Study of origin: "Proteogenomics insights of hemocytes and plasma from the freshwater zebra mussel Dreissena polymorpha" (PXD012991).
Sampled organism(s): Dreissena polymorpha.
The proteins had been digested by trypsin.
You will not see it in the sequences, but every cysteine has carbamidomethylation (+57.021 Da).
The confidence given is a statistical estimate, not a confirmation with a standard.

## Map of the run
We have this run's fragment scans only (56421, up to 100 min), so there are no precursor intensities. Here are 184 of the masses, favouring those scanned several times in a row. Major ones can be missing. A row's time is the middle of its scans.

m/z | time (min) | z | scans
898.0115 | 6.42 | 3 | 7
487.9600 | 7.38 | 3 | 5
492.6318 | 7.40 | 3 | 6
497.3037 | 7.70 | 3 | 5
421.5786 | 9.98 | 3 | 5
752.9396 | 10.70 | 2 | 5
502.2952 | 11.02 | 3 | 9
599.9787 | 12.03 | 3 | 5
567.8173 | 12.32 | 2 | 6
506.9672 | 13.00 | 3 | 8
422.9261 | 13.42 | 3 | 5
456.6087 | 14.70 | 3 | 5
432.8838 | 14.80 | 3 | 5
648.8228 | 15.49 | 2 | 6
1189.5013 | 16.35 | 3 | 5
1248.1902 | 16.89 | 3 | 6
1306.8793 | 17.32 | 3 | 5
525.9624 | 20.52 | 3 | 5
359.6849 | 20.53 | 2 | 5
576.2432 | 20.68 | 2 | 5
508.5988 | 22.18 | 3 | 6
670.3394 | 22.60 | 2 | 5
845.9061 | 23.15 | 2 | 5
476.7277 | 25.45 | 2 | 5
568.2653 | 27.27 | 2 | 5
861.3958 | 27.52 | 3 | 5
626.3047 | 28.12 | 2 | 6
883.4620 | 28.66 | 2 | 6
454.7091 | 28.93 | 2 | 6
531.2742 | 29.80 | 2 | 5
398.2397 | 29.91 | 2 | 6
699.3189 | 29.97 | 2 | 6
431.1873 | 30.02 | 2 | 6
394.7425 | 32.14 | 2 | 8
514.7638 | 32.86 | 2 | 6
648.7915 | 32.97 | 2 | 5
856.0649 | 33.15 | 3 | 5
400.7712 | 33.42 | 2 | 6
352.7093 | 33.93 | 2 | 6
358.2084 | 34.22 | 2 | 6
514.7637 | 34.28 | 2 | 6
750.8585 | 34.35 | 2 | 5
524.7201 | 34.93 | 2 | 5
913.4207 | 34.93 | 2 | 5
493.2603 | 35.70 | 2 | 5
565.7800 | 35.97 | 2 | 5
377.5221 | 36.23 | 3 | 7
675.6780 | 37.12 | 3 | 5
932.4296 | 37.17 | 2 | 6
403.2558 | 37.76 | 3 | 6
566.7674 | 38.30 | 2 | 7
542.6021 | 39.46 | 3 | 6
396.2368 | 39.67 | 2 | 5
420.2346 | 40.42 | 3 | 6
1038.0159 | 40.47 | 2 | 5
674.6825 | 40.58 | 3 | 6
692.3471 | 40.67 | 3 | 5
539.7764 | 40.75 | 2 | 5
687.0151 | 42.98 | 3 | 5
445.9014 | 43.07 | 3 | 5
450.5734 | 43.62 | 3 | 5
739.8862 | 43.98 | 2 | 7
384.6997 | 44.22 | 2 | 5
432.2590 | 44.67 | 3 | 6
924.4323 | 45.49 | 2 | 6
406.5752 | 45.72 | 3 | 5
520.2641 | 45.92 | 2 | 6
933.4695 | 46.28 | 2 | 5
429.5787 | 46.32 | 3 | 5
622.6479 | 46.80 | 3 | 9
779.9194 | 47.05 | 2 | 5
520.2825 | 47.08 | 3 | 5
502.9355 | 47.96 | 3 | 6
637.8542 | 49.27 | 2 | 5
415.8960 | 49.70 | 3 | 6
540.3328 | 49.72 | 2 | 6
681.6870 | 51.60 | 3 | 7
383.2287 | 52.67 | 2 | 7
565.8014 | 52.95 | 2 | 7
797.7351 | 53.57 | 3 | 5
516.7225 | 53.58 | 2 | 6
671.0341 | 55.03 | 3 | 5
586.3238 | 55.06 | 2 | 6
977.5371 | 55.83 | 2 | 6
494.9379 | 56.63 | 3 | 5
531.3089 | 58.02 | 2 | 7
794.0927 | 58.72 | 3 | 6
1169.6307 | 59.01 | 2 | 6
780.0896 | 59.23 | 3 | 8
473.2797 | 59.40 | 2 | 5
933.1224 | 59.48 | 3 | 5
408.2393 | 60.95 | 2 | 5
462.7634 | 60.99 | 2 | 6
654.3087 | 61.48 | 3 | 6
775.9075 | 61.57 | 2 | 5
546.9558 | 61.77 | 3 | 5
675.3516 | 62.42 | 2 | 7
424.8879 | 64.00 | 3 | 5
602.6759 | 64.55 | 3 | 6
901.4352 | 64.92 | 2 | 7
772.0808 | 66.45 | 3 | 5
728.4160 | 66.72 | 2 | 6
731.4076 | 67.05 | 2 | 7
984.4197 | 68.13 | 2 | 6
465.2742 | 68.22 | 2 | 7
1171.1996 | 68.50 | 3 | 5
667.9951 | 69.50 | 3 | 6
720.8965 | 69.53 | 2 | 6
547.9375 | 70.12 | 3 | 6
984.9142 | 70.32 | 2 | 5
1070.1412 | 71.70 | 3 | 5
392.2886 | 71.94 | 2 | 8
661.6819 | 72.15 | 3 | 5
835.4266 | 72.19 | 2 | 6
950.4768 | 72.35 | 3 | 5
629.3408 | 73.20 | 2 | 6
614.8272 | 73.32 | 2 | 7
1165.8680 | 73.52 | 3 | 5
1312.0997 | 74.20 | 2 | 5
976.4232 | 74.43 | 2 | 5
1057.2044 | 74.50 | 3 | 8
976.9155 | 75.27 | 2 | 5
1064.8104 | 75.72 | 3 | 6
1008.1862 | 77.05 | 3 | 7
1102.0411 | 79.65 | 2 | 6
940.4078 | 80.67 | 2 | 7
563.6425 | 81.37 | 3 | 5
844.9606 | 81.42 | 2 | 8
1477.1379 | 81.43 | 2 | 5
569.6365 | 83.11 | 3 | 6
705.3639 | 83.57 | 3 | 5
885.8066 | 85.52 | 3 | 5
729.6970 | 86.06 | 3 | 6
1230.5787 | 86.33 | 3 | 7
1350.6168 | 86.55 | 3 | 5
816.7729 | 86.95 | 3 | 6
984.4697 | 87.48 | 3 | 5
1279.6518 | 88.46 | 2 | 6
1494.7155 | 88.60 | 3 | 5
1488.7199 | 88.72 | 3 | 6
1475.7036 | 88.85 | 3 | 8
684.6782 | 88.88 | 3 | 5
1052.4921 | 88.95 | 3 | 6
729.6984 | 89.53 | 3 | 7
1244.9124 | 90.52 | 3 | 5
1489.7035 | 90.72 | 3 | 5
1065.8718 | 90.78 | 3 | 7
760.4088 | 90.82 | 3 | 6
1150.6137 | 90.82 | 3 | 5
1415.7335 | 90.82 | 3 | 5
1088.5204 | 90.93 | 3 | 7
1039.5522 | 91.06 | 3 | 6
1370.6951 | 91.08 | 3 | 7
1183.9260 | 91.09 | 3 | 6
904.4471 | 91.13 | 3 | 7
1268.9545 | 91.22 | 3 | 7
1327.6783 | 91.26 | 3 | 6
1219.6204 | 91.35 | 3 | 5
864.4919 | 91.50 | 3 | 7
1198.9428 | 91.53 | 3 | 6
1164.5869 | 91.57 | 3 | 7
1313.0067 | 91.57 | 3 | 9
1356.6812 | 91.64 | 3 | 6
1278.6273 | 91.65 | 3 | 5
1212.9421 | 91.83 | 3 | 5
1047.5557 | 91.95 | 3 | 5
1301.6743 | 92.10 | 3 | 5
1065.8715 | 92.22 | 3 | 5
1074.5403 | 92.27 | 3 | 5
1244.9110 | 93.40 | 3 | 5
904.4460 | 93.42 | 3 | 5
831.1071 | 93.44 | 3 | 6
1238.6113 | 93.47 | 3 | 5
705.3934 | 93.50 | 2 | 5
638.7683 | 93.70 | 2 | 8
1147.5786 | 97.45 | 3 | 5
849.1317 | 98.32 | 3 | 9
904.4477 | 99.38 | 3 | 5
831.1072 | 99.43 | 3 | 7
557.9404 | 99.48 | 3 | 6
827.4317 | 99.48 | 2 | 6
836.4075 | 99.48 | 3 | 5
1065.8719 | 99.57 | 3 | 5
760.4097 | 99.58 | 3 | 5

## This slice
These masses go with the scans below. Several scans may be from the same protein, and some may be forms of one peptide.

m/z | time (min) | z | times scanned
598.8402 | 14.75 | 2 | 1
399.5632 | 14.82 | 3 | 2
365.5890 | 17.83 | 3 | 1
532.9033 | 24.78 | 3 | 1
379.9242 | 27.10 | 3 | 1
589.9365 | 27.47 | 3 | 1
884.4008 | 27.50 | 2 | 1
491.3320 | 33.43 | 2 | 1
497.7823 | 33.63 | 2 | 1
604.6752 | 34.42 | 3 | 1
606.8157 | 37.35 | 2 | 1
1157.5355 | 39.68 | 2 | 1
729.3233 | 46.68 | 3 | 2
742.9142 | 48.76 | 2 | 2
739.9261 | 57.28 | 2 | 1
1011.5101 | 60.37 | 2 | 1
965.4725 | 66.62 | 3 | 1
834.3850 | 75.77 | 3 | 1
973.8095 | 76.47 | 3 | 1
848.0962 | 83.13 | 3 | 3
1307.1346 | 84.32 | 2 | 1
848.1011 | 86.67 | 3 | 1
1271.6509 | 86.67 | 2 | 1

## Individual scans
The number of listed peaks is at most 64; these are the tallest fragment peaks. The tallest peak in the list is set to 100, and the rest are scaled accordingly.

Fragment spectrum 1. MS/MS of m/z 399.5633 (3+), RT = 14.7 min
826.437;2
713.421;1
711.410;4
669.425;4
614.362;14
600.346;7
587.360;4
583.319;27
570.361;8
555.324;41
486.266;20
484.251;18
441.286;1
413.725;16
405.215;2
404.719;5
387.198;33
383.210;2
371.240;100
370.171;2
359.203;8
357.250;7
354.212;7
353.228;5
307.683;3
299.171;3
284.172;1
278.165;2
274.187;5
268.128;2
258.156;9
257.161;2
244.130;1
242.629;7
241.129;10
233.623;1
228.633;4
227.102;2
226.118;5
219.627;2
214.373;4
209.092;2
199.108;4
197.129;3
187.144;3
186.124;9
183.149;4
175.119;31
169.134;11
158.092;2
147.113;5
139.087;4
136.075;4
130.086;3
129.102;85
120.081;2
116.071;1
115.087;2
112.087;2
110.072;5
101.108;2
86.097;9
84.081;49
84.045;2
Peak labels:
mz,ion
175.119,y(1) +R
274.187,y(2) +V
371.240,y(3) +P
186.124,y(3)++
486.266,y(4) +D
614.362,y(5) +K
307.683,y(5)++
258.156,b(2) +TR
387.198,b(3) +E
484.251,b(4) +P
242.629,b(4)++
583.319,b(5) +V
711.410,b(6) +K
826.437,b(7) +D
413.725,b(7)++
158.092,y(1)-NH3
257.161,y(2)-NH3
353.228,y(3)-H2O
354.212,y(3)-NH3
299.171,y(5)-NH3++
241.129,b(2)-NH3
370.171,b(3)-NH3
233.623,b(4)-H2O++
404.719,b(7)-H2O++
405.215,b(7)-NH3++
359.203,a(3)
555.324,a(5)
169.134,PV-CO internal
197.129,PV internal
199.108,EP-CO internal
209.092,EP-H2O internal
227.102,EP internal
244.130,KD internal
84.045,imm. E-H2O
84.081,imm. K-NH3
101.108,imm. K
112.087,imm. R-NH3
Shortlist:
1. TREPVKDPVR (prob. 0.99)
Protein: Septin-7 (DPMN_193082, A0A9D3Y618)

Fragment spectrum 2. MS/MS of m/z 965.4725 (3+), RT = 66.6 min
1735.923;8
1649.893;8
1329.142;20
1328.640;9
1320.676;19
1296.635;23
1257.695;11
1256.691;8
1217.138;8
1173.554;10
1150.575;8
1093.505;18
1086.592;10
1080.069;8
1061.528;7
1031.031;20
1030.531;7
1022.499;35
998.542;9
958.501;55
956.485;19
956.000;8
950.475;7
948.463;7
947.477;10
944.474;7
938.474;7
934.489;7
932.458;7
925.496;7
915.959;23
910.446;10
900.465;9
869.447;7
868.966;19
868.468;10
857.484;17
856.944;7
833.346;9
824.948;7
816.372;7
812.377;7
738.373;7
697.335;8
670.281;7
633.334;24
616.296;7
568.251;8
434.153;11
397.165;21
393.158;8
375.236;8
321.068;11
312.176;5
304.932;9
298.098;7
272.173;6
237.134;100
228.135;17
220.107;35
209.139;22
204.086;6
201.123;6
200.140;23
Peak labels:
mz,ion
697.335,y(5)
1022.499,y(8) +PLD
856.944,y(15)++
900.465,y(16)++ +S
1030.531,y(18)++ +FI
1328.640,y(22)++
237.134,b(2) +VH
397.165,b(3) +C
670.281,b(5) +CL
833.346,b(6) +Y
1093.505,b(8) +FI
633.334,y(5)-CH4SO
958.501,y(8)-CH4SO
1086.592,y(9)-CH4SO
824.948,y(15)-CH4SO++
1735.923,y(16)-CH4SO
998.542,y(18)-CH4SO++
1296.635,y(22)-CH4SO++
209.139,a(2)
434.153,CCL internal
1031.031,y(18)++ isotope
1329.142,y(22)++ isotope
Shortlist:
1. VHCCLYFISPTGHGLKPLDVEFM[Oxidation]R isolated at M+2 (prob. 0.90)
Protein: Septin-7 (DPMN_193082, A0A9D3Y618)

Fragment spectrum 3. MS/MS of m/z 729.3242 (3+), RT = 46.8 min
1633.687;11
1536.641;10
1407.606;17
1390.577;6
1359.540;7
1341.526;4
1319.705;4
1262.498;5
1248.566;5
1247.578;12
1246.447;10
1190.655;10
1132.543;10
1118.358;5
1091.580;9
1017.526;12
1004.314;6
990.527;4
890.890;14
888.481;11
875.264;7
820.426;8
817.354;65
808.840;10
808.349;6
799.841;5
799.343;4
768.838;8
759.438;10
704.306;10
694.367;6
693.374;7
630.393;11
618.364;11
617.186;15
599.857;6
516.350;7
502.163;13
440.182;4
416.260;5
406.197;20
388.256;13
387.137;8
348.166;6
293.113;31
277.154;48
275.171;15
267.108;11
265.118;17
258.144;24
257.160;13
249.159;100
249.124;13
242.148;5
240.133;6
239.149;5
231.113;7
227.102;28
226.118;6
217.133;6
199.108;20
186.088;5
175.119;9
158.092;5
Peak labels:
mz,ion
275.171,y(2) +QK
388.256,y(3) +I
516.350,y(4) +K
630.393,y(5) +N
759.438,y(6) +E
888.481,y(7) +E
1017.526,y(8) +E
1132.543,y(9) +D
1247.578,y(10) +D
1407.606,y(11) +C
704.306,y(11)++
1536.641,y(12) +E
1633.687,y(13) +P
817.354,y(13)++
890.890,y(14)++ +F
277.154,b(2) +IY
406.197,b(3) +E
257.160,y(2)-H2O
258.144,y(2)-NH3
1390.577,y(11)-NH3
808.349,y(13)-H2O++
808.840,y(13)-NH3++
249.159,a(2)
199.108,PE-CO internal
227.102,PE internal
242.148,IQ internal
265.118,YE-CO internal
293.113,YE internal
440.182,YEF internal
502.163,PECD internal
617.186,PECDD internal
Shortlist:
1. IYEFPECDDEEENKIQK (prob. 0.99)
Protein: Septin-7 (DPMN_193082, A0A9D3Y618)

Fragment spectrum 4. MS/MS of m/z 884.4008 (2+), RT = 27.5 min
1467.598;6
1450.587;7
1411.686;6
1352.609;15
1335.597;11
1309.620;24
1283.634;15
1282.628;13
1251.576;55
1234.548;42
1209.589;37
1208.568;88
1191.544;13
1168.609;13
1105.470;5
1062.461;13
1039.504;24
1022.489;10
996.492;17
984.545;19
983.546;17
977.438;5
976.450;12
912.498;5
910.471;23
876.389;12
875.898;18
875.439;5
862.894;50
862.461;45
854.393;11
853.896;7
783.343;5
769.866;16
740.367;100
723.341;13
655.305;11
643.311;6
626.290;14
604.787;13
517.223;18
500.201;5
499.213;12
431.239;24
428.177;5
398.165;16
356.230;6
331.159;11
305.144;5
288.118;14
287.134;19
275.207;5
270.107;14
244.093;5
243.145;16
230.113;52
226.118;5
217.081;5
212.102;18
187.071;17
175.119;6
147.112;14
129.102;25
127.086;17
Peak labels:
mz,ion
147.112,y(1) +K
1039.504,y(7)
1251.576,y(9) +PD
626.290,y(9)++
1352.609,y(10) +T
187.071,b(2) +AD
288.118,b(3) +T
517.223,b(5) +QT
1450.587,b(12)
129.102,y(1)-H2O
1234.548,y(9)-NH3
1335.597,y(10)-NH3
270.107,b(3)-H2O
398.165,b(4)-H2O
499.213,b(5)-H2O
500.201,b(5)-NH3
331.159,TQT internal
Shortlist:
1. ADTQTPDECREFK[Carbamyl]K (prob. 0.75)
Protein: Septin-7 (DPMN_193082, A0A9D3Y618), if the peptide is right

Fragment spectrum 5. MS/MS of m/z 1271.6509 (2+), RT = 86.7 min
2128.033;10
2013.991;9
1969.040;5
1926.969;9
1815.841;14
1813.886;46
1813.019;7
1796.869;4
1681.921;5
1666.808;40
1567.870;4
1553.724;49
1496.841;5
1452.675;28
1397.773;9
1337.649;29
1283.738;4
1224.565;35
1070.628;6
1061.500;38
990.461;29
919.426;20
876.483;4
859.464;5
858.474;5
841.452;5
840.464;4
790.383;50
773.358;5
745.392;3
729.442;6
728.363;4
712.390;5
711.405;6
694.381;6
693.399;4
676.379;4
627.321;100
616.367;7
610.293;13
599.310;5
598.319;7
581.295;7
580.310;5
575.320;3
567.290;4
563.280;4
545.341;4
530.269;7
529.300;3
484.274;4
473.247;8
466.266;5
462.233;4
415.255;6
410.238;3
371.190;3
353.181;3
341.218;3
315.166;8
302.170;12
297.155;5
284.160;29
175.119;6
Peak labels:
mz,ion
175.119,y(1) +R
473.247,y(4) +PSN
530.269,y(5) +G
627.321,y(6) +P
790.383,y(7) +Y
919.426,y(8) +E
990.461,y(9) +A
1061.500,y(10) +A
1224.565,y(11) +Y
1337.649,y(12) +L
1452.675,y(13) +D
1553.724,y(14) +T
1666.808,y(15) +L
1813.886,y(16) +F
1926.969,y(17) +L
2013.991,y(18) +S
2128.033,y(19) +N
302.170,b(3) +STL
415.255,b(4) +I
529.300,b(5) +N
876.483,b(8) +SLF
610.293,y(6)-NH3
773.358,y(7)-NH3
284.160,b(3)-H2O
598.319,b(6)-H2O
711.405,b(7)-H2O
712.390,b(7)-NH3
858.474,b(8)-H2O
859.464,b(8)-NH3
297.155,INS-H2O internal
315.166,INS internal
341.218,LIN internal
462.233,NSLF internal
Shortlist:
1. STLINSLFLTDLYAAEYPGPSNR (prob. 0.99)
Protein: Septin-7 (DPMN_193082, A0A9D3Y618)

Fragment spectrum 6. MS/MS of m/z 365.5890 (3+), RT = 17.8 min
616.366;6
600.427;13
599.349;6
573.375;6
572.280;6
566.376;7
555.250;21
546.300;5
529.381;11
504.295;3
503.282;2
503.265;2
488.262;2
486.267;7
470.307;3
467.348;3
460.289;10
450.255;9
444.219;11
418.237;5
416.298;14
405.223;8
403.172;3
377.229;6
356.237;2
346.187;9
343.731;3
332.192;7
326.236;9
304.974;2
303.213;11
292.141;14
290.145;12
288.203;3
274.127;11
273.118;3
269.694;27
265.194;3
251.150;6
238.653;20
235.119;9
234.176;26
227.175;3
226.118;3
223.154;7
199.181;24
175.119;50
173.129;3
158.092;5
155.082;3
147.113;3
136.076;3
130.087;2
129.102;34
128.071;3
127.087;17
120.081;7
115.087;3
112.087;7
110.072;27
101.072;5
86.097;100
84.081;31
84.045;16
Peak labels:
mz,ion
175.119,y(1) +R
303.213,y(2) +K
416.298,y(3) +I
529.381,y(4) +L
265.194,y(4)++
566.376,b(5)
158.092,y(1)-NH3
84.081,imm. K-NH3
86.097,imm. L/I
112.087,imm. R-NH3
Shortlist:
1. RKPLALIKR (prob. 0.95)
Protein: 40S ribosomal protein S15 (DPMN_107047, A0A9D4QKN1)

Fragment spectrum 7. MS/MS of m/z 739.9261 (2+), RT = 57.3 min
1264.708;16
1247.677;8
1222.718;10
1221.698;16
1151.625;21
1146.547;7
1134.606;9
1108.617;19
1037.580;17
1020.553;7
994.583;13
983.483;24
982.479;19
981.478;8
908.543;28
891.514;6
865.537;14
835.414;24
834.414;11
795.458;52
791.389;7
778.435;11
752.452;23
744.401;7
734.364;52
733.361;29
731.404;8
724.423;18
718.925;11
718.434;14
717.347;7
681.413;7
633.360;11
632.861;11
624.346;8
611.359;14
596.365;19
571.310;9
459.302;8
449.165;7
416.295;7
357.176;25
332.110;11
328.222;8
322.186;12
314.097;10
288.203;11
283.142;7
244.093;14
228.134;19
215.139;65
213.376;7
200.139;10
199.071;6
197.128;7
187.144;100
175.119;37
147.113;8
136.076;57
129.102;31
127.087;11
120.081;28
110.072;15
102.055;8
Peak labels:
mz,ion
175.119,y(1) +R
288.203,y(2) +I
459.302,y(3) +K[Carbamyl]
596.365,y(4) +H
724.423,y(5) +Q
795.458,y(6) +A
908.543,y(7) +I
1037.580,y(8) +E
1151.625,y(9) +N
1264.708,y(10) +L
632.861,y(10)++
215.139,b(2) +TI
328.222,b(3) +L
571.310,b(5) +NE
1020.553,b(9)
778.435,y(6)-NH3
891.514,y(7)-NH3
1134.606,y(9)-NH3
1247.677,y(10)-NH3
624.346,y(10)-NH3++
197.128,b(2)-H2O
187.144,a(2)
731.404,precursor-NH3++
200.139,LN-CO internal
228.134,LN internal
244.093,NE internal
357.176,LNE internal
102.055,imm. E
110.072,imm. H
633.360,y(10)++ isotope
Shortlist:
1. TILNEIAQHK[Carbamyl]IR (prob. 0.90)
Protein: Septin-7 (DPMN_193082, A0A9D3Y618)

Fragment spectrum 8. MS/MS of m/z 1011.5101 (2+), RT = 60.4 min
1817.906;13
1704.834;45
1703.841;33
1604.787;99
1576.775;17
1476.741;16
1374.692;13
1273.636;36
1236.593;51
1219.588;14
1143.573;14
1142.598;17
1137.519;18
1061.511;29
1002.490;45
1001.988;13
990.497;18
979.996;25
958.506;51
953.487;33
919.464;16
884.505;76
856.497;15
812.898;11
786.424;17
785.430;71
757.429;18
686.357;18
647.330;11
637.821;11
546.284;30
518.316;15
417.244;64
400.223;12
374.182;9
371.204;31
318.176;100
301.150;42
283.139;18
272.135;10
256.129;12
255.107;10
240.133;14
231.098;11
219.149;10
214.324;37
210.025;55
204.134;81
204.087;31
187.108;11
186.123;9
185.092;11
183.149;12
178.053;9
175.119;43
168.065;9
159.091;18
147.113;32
Peak labels:
mz,ion
147.113,y(1) +K
204.134,y(2) +G
318.176,y(3) +N
417.244,y(4) +V
546.284,y(5) +E
647.330,y(6) +T
1137.519,y(11)
1236.593,y(12) +V
953.487,y(18)++
272.135,b(2) +DR
371.204,b(3) +V
686.357,b(6) +PFA
785.430,b(7) +V
884.505,b(8) +V
1142.598,b(11) +GSN
1273.636,b(12) +M
1374.692,b(13) +T
1604.787,b(15) +TE
1703.841,b(16) +V
1817.906,b(17) +N
186.123,y(2)-H2O
187.108,y(2)-NH3
301.150,y(3)-NH3
400.223,y(4)-NH3
255.107,b(2)-NH3
1576.775,a(15)
1001.988,precursor-H2O++
1002.490,precursor-NH3++
231.098,TE internal
1704.834,b(16) isotope
Shortlist:
1. DRVPFAVVGSNMTTEVNGK isolated at M+1 (prob. 0.99)
Protein: Septin-7 (DPMN_193082, A0A9D3Y618)

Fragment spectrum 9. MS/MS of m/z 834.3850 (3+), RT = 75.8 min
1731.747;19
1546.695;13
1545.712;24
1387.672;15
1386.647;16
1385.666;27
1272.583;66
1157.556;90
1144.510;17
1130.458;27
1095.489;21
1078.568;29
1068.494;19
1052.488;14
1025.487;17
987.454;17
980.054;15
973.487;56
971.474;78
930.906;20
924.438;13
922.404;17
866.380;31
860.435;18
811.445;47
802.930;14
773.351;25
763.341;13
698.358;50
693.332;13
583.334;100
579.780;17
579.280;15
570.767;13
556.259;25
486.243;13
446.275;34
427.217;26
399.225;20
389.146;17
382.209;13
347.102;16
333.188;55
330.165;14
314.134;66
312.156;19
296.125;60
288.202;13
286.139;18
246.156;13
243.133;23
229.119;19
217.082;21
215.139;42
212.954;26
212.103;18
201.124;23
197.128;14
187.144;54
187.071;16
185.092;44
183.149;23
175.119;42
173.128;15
Peak labels:
mz,ion
175.119,y(1) +R
246.156,y(2) +A
333.188,y(3) +S
446.275,y(4) +L
583.334,y(5) +H
698.358,y(6) +D
811.445,y(7) +L
971.474,y(8) +C
486.243,y(8)++
1157.556,y(9) +W
579.280,y(9)++
1272.583,y(10) +D
1385.666,y(11) +L
693.332,y(11)++
1545.712,y(12) +C
773.351,y(12)++
1731.747,y(14) +GE
866.380,y(14)++
930.906,y(15)++ +E
987.454,y(16)++ +L
1095.489,y(18)++ +SE
215.139,b(2) +IT
399.225,b(4) +PS
570.767,y(9)-NH3++
922.404,y(15)-NH3++
197.128,b(2)-H2O
187.144,a(2)
173.128,LS-CO internal
185.092,PS internal
187.071,EG internal
201.124,LS internal
217.082,SE internal
229.119,LD internal
243.133,EL internal
286.139,TPS internal
296.125,PSE-H2O internal
312.156,SEL-H2O internal
314.134,PSE internal
330.165,SEL internal
347.102,GEC internal
427.217,PSEL internal
556.259,PSELE internal
579.780,y(9)++ isotope
Shortlist:
1. ITPSELEGECLDWCLDHLSAR (prob. 0.99)
Protein: PPM-type phosphatase domain-containing protein (DPMN_001381, A0A9D4MJ81)

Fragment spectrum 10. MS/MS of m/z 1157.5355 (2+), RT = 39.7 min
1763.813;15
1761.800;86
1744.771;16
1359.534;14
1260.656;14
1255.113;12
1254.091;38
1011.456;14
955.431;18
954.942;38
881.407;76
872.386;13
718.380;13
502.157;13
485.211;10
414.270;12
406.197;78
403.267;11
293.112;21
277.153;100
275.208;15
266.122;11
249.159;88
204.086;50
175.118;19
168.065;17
Relative to scan 3, this peptide measures about 128.11 Da heavier. Shared peaks include that scan's b(2) and b(3). Shifted by that mass, divided by the ion's charge: that scan's y(2) to 403.267 (y(3) here), y(9) to 1260.656 (y(10) here), y(13) to 1761.800 (y(14) here), y(13)++ to 881.407 (y(14)++ here), y(14)++ to 954.942 (y(15)++ here).
Peak labels:
mz,ion
275.208,y(2) +KK
403.267,y(3) +Q
1260.656,y(10)
1761.800,y(14)
881.407,y(14)++
954.942,y(15)++ +F
277.153,b(2) +IY
406.197,b(3) +E
1744.771,y(14)-NH3
872.386,y(14)-H2O++
249.159,a(2)
293.112,YE internal
Shortlist:
1. IYEFPECDDEEENKIQKK (prob. 0.90)
Protein: Septin-7 (DPMN_193082, A0A9D3Y618)

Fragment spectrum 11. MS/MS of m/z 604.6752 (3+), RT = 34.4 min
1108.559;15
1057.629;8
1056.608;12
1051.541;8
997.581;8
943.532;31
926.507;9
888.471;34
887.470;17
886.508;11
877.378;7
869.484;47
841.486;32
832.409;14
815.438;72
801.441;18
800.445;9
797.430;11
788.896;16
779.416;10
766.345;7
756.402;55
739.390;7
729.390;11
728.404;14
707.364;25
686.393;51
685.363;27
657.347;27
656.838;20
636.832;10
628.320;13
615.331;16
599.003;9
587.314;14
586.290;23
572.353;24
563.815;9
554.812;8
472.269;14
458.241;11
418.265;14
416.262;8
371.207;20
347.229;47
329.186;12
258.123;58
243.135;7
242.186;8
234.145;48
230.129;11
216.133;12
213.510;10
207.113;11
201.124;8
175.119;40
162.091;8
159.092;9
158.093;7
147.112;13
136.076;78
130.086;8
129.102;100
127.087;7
Peak labels:
mz,ion
175.119,y(1) +R
416.262,y(3) +QL
572.353,y(5) +GV
686.393,y(6) +N
815.438,y(7) +E
943.532,y(8) +K
472.269,y(8)++
1056.608,y(9) +L
371.207,b(3) +VDR
586.290,b(5) +TN
685.363,b(6) +V
756.402,b(7) +A
869.484,b(8) +L
997.581,b(9) +K
563.815,b(10)++ +E
158.093,y(1)-NH3
797.430,y(7)-H2O
926.507,y(8)-NH3
554.812,b(10)-H2O++
728.404,a(7)
841.486,a(8)
599.003,precursor-NH3+++
Shortlist:
1. VDRTNVALKENGVQLR (prob. 0.99)
Protein: Septin-7 (DPMN_193082, A0A9D3Y618)

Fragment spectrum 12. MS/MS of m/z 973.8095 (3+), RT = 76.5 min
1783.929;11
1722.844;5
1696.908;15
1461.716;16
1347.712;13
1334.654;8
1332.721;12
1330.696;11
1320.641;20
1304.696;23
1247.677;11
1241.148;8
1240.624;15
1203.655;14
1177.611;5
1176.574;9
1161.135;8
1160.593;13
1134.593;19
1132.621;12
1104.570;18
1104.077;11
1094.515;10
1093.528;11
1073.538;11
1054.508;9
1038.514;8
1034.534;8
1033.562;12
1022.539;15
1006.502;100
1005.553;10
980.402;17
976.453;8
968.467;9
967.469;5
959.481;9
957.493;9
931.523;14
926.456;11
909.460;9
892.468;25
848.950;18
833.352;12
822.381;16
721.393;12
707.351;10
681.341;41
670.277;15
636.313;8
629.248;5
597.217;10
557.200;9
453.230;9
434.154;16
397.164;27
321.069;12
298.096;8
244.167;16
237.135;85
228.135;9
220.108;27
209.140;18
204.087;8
Peak labels: -
Shortlist: unidentified

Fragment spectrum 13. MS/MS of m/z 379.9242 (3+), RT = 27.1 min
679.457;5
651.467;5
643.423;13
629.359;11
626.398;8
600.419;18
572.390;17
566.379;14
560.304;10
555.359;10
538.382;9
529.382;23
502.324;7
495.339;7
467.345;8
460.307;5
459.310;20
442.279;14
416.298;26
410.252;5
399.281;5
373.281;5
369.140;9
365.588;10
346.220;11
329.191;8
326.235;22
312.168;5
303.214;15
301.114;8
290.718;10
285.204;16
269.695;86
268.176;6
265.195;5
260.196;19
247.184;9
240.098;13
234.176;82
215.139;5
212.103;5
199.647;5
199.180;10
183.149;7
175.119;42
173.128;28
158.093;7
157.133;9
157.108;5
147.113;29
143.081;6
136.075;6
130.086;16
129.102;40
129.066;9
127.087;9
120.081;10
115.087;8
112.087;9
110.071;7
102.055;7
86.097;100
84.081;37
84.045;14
Compared with scan 6, this peptide measures about 43.01 Da heavier. Shared peaks include scan 6's b(5) and y(1). Moved by the same mass: that scan's y(2) to 346.220, y(3) to 459.310, y(4) to 572.390.
Peak labels:
mz,ion
175.119,y(1) +R
346.220,y(2) +K[Carbamyl]
459.310,y(3) +I
572.390,y(4) +L
643.423,y(5) +A
285.204,b(2) +RK
495.339,b(4) +PL
566.379,b(5) +A
679.457,b(6) +L
157.108,y(1)-H2O
158.093,y(1)-NH3
329.191,y(2)-NH3
442.279,y(3)-NH3
555.359,y(4)-NH3
626.398,y(5)-NH3
268.176,b(2)-NH3
467.345,a(4)
538.382,a(5)
651.467,a(6)
84.081,imm. K-NH3
86.097,imm. L/I
112.087,imm. R-NH3
Shortlist:
1. RKPLALIK[Carbamyl]R (prob. 0.90)
Protein: 40S ribosomal protein S15 (DPMN_107047, A0A9D4QKN1)

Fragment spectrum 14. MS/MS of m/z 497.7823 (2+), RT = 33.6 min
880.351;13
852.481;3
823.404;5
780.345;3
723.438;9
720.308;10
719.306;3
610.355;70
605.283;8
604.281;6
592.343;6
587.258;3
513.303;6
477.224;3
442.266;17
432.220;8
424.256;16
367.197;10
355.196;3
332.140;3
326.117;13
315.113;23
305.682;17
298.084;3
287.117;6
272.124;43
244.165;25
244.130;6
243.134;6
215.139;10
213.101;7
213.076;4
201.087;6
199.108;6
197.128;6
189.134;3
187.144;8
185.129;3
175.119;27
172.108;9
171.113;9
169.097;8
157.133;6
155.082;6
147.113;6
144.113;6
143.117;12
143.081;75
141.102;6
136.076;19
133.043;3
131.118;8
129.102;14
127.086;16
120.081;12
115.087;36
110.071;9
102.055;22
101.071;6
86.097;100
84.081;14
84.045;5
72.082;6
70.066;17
Peak labels:
mz,ion
147.113,y(1) +K
244.165,y(2) +P
442.266,y(4) +PT
513.303,y(5) +A
610.355,y(6) +P
305.682,y(6)++
723.438,y(7) +L
852.481,y(8) +E
143.081,b(2) +AA
272.124,b(3) +E
129.102,y(1)-H2O
424.256,y(4)-H2O
592.343,y(6)-H2O
367.197,b(4)-H2O
115.087,a(2)
244.130,a(3)
141.102,PA-CO internal
169.097,PA internal
171.113,PT-CO internal
199.108,PT internal
201.087,AE internal
215.139,EL-CO internal
243.134,EL internal
70.066,imm. P
84.045,imm. E-H2O
84.081,imm. K-NH3
86.097,imm. L/I
102.055,imm. E
Shortlist:
1. AAELPAPTPK (prob. 0.99)
Protein: Septin-7 (DPMN_193082, A0A9D3Y618)

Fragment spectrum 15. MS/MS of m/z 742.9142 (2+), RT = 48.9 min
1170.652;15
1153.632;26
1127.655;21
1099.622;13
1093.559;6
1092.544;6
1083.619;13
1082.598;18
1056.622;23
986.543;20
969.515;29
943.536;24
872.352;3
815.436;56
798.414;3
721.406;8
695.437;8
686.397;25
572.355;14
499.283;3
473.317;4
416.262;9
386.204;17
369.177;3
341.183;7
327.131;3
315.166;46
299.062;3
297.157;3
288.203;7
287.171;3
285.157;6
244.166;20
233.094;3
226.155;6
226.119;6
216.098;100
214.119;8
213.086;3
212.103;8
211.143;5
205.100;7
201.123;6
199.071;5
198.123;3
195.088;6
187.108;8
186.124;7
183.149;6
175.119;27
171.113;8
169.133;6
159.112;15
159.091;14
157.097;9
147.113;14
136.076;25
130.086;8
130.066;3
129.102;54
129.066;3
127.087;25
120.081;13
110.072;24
Relative to scan 11, the neutral mass is about 327.19 Da lighter. The peaks in common include that scan's y(1), y(3), y(5), y(6) and y(7).
Peak labels:
mz,ion
175.119,y(1) +R
288.203,y(2) +L
416.262,y(3) +Q
572.355,y(5) +GV
686.397,y(6) +N
815.436,y(7) +E
986.543,y(8) +K[Carbamyl]
1099.622,y(9) +L
1170.652,y(10) +A
216.098,b(2) +TN
315.166,b(3) +V
386.204,b(4) +A
499.283,b(5) +L
798.414,y(7)-NH3
969.515,y(8)-NH3
1082.598,y(9)-NH3
1153.632,y(10)-NH3
199.071,b(2)-NH3
297.157,b(3)-H2O
369.177,b(4)-NH3
287.171,a(3)
129.102,GV-CO internal
157.097,GV internal
171.113,VA internal
186.124,NV-CO internal
214.119,NV internal
285.157,NVA internal
Shortlist:
1. TNVALK[Carbamyl]ENGVQLR (prob. 0.90)
Protein: Septin-7 (DPMN_193082, A0A9D3Y618)

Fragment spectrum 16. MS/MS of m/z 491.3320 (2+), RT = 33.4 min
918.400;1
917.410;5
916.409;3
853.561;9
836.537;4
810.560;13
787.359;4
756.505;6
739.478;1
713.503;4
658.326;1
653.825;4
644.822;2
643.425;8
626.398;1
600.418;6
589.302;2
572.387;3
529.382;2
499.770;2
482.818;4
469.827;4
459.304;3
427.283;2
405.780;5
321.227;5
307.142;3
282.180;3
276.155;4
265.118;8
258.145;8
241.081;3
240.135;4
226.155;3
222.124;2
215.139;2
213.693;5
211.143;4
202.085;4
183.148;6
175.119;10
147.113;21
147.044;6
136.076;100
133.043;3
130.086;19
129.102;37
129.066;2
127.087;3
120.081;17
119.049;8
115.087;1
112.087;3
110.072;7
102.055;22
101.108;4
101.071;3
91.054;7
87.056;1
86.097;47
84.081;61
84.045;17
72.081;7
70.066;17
Relative to scan 13, the neutral mass is about 156.10 Da lighter. The peaks in common include that scan's y(1), y(3), y(4) and y(5).
Peak labels:
mz,ion
175.119,y(1) +R
459.304,y(3) +IK[Carbamyl]
572.387,y(4) +L
643.425,y(5) +A
756.505,y(6) +L
853.561,y(7) +P
427.283,y(7)++
226.155,b(2) +KP
626.398,y(5)-NH3
739.478,y(6)-NH3
836.537,y(7)-NH3
321.227,b(3)-H2O
101.108,a(1)
482.818,precursor-NH3++
282.180,PLA internal
70.066,imm. P
84.081,imm. K-NH3
86.097,imm. L/I
112.087,imm. R-NH3
Shortlist:
1. KPLALIK[Carbamyl]R (prob. 0.75)
Protein: 40S ribosomal protein S15 (DPMN_107047, A0A9D4QKN1), if the peptide is right

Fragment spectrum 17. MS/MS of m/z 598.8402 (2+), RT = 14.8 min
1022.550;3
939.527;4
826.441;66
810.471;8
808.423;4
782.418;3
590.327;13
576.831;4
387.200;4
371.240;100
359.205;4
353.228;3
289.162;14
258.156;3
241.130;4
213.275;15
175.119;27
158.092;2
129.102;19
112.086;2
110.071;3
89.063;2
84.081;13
The same neutral mass as scan 1, in a different charge state and at about the same time. Recurring here: scan 1's b(2), b(3), b(7), y(1) and y(3).
Peak labels:
mz,ion
175.119,y(1) +R
371.240,y(3) +PV
939.527,y(8)
258.156,b(2) +TR
387.200,b(3) +E
826.441,b(7)
1022.550,b(9) +PV
158.092,y(1)-NH3
353.228,y(3)-H2O
241.130,b(2)-NH3
808.423,b(7)-H2O
359.205,a(3)
590.327,precursor-NH3++
84.081,imm. K-NH3
112.086,imm. R-NH3
Shortlist:
1. TREPVKDPVR (prob. 0.90)
Protein: Septin-7 (DPMN_193082, A0A9D3Y618)

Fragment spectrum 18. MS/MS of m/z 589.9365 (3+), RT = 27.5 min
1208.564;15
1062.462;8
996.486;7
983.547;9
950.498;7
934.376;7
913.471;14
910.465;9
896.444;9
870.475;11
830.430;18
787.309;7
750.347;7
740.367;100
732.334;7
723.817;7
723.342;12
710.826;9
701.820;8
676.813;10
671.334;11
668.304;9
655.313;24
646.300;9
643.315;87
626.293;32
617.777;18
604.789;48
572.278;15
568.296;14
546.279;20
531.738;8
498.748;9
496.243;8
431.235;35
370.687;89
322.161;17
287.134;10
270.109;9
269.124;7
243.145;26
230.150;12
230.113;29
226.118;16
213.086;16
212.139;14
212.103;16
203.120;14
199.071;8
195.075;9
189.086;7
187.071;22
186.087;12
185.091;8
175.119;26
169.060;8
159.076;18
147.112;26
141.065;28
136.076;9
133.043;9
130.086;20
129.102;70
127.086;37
Peak labels: -
Shortlist: unassigned

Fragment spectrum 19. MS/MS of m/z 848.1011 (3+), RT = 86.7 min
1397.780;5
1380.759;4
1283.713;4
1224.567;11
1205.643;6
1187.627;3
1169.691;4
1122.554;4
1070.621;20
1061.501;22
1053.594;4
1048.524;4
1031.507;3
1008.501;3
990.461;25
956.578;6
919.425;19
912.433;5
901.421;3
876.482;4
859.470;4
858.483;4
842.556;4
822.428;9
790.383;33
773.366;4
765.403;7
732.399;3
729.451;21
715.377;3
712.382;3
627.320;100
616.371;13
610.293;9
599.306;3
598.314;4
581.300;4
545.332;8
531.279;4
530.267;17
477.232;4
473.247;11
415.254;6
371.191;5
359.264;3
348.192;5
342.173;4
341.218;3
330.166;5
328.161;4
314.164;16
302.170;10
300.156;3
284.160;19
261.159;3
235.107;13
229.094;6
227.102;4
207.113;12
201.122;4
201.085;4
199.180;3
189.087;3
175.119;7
The same neutral mass as scan 5, in a different charge state and at about the same time. The peaks in common include that scan's y(4), y(5), y(6), y(7), y(8), y(9), y(10) and y(11).
Peak labels:
mz,ion
175.119,y(1) +R
473.247,y(4) +PSN
530.267,y(5) +G
627.320,y(6) +P
314.164,y(6)++
790.383,y(7) +Y
919.425,y(8) +E
990.461,y(9) +A
1061.501,y(10) +A
1224.567,y(11) +Y
189.087,b(2) +ST
302.170,b(3) +L
415.254,b(4) +I
876.482,b(8)
1205.643,b(11) +LTD
610.293,y(6)-NH3
901.421,y(8)-H2O
284.160,b(3)-H2O
598.314,b(6)-H2O
599.306,b(6)-NH3
712.382,b(7)-NH3
1187.627,b(11)-H2O
201.085,AE internal
201.122,SL internal
207.113,YA-CO internal
235.107,YA internal
261.159,LF internal
330.166,LTD internal
341.218,LIN internal
348.192,SLF internal
477.232,FLTD internal
Shortlist:
1. STLINSLFLTDLYAAEYPGPSNR (prob. 0.99)
Protein: Septin-7 (DPMN_193082, A0A9D3Y618)

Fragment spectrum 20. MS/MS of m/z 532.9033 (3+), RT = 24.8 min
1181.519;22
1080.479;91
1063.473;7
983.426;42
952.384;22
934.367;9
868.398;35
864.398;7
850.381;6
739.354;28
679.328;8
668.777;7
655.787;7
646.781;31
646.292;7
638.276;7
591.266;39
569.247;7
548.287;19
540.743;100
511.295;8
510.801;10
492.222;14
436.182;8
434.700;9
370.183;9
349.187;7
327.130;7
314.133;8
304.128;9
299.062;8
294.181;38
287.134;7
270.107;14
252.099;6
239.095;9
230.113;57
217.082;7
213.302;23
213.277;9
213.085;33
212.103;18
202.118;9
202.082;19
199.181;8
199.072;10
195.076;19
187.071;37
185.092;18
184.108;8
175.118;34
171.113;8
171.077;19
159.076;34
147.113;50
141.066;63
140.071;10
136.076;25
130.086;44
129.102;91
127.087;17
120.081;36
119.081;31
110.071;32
Peak labels:
mz,ion
147.113,y(1) +K
294.181,y(2) +F
739.354,y(5) +CRE
370.183,y(5)++
868.398,y(6) +E
434.700,y(6)++
983.426,y(7) +D
1080.479,y(8) +P
540.743,y(8)++
1181.519,y(9) +T
591.266,y(9)++
187.071,b(2) +AD
129.102,y(1)-H2O
130.086,y(1)-NH3
850.381,y(6)-H2O
646.292,y(10)-H2O++
646.781,y(10)-NH3++
270.107,b(3)-H2O
159.076,a(2)
185.092,PD-CO internal
199.072,DT-H2O internal
202.118,TQ-CO internal
212.103,TQ-H2O internal
213.085,PD internal
217.082,DT internal
230.113,TQ internal
314.133,TPD internal
120.081,imm. F
Shortlist:
1. ADTQTPDECREFK (prob. 0.99)
Protein: Septin-7 (DPMN_193082, A0A9D3Y618)

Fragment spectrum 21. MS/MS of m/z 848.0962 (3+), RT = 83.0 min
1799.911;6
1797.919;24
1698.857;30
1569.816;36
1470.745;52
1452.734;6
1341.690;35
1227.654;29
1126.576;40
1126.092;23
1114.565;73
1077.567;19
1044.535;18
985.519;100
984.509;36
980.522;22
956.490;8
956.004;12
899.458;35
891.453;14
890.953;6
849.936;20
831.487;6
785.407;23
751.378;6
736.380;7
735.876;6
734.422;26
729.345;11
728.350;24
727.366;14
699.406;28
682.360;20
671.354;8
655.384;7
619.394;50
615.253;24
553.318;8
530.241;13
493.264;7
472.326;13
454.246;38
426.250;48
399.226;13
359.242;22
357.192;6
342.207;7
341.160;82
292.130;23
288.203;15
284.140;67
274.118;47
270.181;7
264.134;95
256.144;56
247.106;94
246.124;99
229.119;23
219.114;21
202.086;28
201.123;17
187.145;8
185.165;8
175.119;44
Peak labels:
mz,ion
175.119,y(1) +R
288.203,y(2) +L
359.242,y(3) +A
472.326,y(4) +L
619.394,y(5) +F
734.422,y(6) +D
985.519,y(8) +HN
493.264,y(8)++
1114.565,y(9) +E
1227.654,y(10) +L
1341.690,y(11) +N
671.354,y(11)++
1470.745,y(12) +E
735.876,y(12)++
1569.816,y(13) +V
785.407,y(13)++
1698.857,y(14) +E
849.936,y(14)++
1797.919,y(15) +V
899.458,y(15)++
956.004,y(16)++ +I
984.509,y(17)++ +G
1077.567,y(18)++ +W
1126.092,y(19)++ +P
292.130,b(2) +QY
342.207,y(3)-NH3
1452.734,y(12)-H2O
890.953,y(15)-NH3++
274.118,b(2)-H2O
615.253,b(5)-NH3
727.366,b(6)-H2O
728.350,b(6)-NH3
264.134,a(2)
201.123,VE-CO internal
229.119,VE internal
256.144,PW-CO internal
270.181,GIV internal
284.140,PW internal
341.160,PWG internal
357.192,WGI internal
399.226,GIVE internal
454.246,PWGI internal
553.318,PWGIV internal
682.360,PWGIVE internal
736.380,y(12)++ isotope
Shortlist:
1. QYPWGIVEVENLEHNDFLALR (prob. 0.99)
Protein: Septin-7 (DPMN_193082, A0A9D3Y618)

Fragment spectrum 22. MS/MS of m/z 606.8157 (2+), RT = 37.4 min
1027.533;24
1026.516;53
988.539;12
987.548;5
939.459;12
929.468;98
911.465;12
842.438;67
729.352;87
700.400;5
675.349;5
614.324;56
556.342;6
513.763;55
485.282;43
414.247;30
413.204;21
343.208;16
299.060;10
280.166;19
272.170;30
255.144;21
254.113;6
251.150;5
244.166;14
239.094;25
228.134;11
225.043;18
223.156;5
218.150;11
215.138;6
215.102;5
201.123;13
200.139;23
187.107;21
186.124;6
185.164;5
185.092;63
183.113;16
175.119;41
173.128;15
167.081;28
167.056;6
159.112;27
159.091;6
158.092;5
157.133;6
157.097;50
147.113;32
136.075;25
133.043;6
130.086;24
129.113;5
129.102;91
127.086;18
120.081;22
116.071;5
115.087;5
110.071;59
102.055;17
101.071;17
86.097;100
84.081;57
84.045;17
Peak labels:
mz,ion
175.119,y(1) +R
272.170,y(2) +P
343.208,y(3) +A
414.247,y(4) +A
485.282,y(5) +A
614.324,y(6) +E
729.352,y(7) +D
842.438,y(8) +L
929.468,y(9) +S
1026.516,y(10) +P
513.763,y(10)++
187.107,b(2) +VS
158.092,y(1)-NH3
255.144,y(2)-NH3
413.204,y(8)-NH3++
911.465,y(9)-H2O
159.112,a(2)
157.097,SP-CO internal
167.081,SP-H2O internal
173.128,SL-CO internal
183.113,SL-H2O internal
185.092,SP internal
201.123,SL internal
84.045,imm. E-H2O
86.097,imm. L/I
102.055,imm. E
129.113,imm. R
Shortlist:
1. VSPSLDEAAAPR (prob. 0.99)
Protein: Uncharacterized protein (DPMN_065974, A0A9D3YWF6)

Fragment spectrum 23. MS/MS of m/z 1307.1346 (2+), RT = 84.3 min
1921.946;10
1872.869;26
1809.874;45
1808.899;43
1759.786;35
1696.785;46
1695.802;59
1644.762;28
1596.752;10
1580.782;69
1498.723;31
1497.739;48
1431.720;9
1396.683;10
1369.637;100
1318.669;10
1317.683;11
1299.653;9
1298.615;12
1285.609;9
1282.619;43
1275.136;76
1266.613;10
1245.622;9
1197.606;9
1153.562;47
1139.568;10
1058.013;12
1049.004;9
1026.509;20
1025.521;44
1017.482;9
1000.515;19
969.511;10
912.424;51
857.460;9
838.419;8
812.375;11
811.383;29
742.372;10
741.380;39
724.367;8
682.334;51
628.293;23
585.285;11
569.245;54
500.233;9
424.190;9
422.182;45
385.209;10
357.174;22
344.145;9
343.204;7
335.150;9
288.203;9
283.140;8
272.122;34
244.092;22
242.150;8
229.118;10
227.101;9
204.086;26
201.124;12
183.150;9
Peak labels:
mz,ion
335.150,y(2) +CR
422.182,y(3) +S
569.245,y(4) +F
682.334,y(5) +L
811.383,y(6) +E
912.424,y(7) +T
1025.521,y(8) +L
1153.562,y(9) +Q
1282.619,y(10) +E
1369.637,y(11) +S
1497.739,y(12) +K
1644.762,y(13) +M[Oxidation]
1759.786,y(14) +D
1872.869,y(15) +L
272.122,b(3) +GVD
385.209,b(4) +L
500.233,b(5) +D
628.293,b(6) +Q
741.380,b(7) +L
1580.782,y(13)-CH4SO
1695.802,y(14)-CH4SO
1049.004,y(17)-NH3++
1275.136,precursor-CH4SO++
1298.615,precursor-NH3++
201.124,DL-CO internal
229.118,DL internal
242.150,QL internal
244.092,DQ internal
344.145,DLD internal
357.174,LDQ internal
Shortlist:
1. GVDLDQLLDM[Oxidation]KSEQLTELFSCR (prob. 0.99)
Protein: 40S ribosomal protein S15 (DPMN_107047, A0A9D4QKN1)

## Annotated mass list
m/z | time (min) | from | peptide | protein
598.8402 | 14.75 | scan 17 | TREPVKDPVR | Septin-7 (A0A9D3Y618)
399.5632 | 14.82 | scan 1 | TREPVKDPVR | Septin-7 (A0A9D3Y618)
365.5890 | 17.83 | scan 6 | RKPLALIKR | 40S ribosomal protein S15 (A0A9D4QKN1)
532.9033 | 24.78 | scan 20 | ADTQTPDECREFK | Septin-7 (A0A9D3Y618)
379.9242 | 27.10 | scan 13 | RKPLALIK[Carbamyl]R | 40S ribosomal protein S15 (A0A9D4QKN1)
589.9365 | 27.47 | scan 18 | unlabelled | -
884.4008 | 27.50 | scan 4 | ADTQTPDECREFK[Carbamyl]K (uncertain) | Septin-7 (A0A9D3Y618), if the peptide is right
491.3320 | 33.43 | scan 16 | KPLALIK[Carbamyl]R (uncertain) | 40S ribosomal protein S15 (A0A9D4QKN1), if the peptide is right
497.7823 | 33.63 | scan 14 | AAELPAPTPK | Septin-7 (A0A9D3Y618)
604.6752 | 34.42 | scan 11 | VDRTNVALKENGVQLR | Septin-7 (A0A9D3Y618)
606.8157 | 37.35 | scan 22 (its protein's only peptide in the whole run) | VSPSLDEAAAPR | Uncharacterized protein (A0A9D3YWF6) (rests on one peptide)
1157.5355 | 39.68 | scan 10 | IYEFPECDDEEENKIQKK | Septin-7 (A0A9D3Y618)
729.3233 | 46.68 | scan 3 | IYEFPECDDEEENKIQK | Septin-7 (A0A9D3Y618)
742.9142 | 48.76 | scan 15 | TNVALK[Carbamyl]ENGVQLR | Septin-7 (A0A9D3Y618)
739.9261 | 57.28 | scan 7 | TILNEIAQHK[Carbamyl]IR | Septin-7 (A0A9D3Y618)
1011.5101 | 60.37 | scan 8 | DRVPFAVVGSNMTTEVNGK isolated at M+1 | Septin-7 (A0A9D3Y618)
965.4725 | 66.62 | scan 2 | VHCCLYFISPTGHGLKPLDVEFM[Oxidation]R isolated at M+2 | Septin-7 (A0A9D3Y618)
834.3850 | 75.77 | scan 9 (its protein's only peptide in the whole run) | ITPSELEGECLDWCLDHLSAR | PPM-type phosphatase domain-containing protein (A0A9D4MJ81) (rests on one peptide)
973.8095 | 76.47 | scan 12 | unlabelled | -
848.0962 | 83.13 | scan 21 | QYPWGIVEVENLEHNDFLALR | Septin-7 (A0A9D3Y618)
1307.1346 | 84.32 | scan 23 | GVDLDQLLDM[Oxidation]KSEQLTELFSCR | 40S ribosomal protein S15 (A0A9D4QKN1)
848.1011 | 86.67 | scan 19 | STLINSLFLTDLYAAEYPGPSNR | Septin-7 (A0A9D3Y618)
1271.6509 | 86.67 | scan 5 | STLINSLFLTDLYAAEYPGPSNR | Septin-7 (A0A9D3Y618)

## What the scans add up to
- Scans 1, 2, 3, 5, 7, 8, 10, 11, 14, 15, 17, 19, 20 and 21: 12 peptides of Septin-7 (DPMN_193082, A0A9D3Y618). These scans cover residues 34-43, 58-67, 126-148, 155-170, 220-243, 258-270, 272-301, 304-322 and 328-348 of its 495 residues. Scan 4 may belong here too.
- Scans 6, 13 and 23: 2 peptides of 40S ribosomal protein S15 (DPMN_107047, A0A9D4QKN1). These scans cover residues 19-40 and 51-59 of its 145 residues. Scan 16 may belong here too.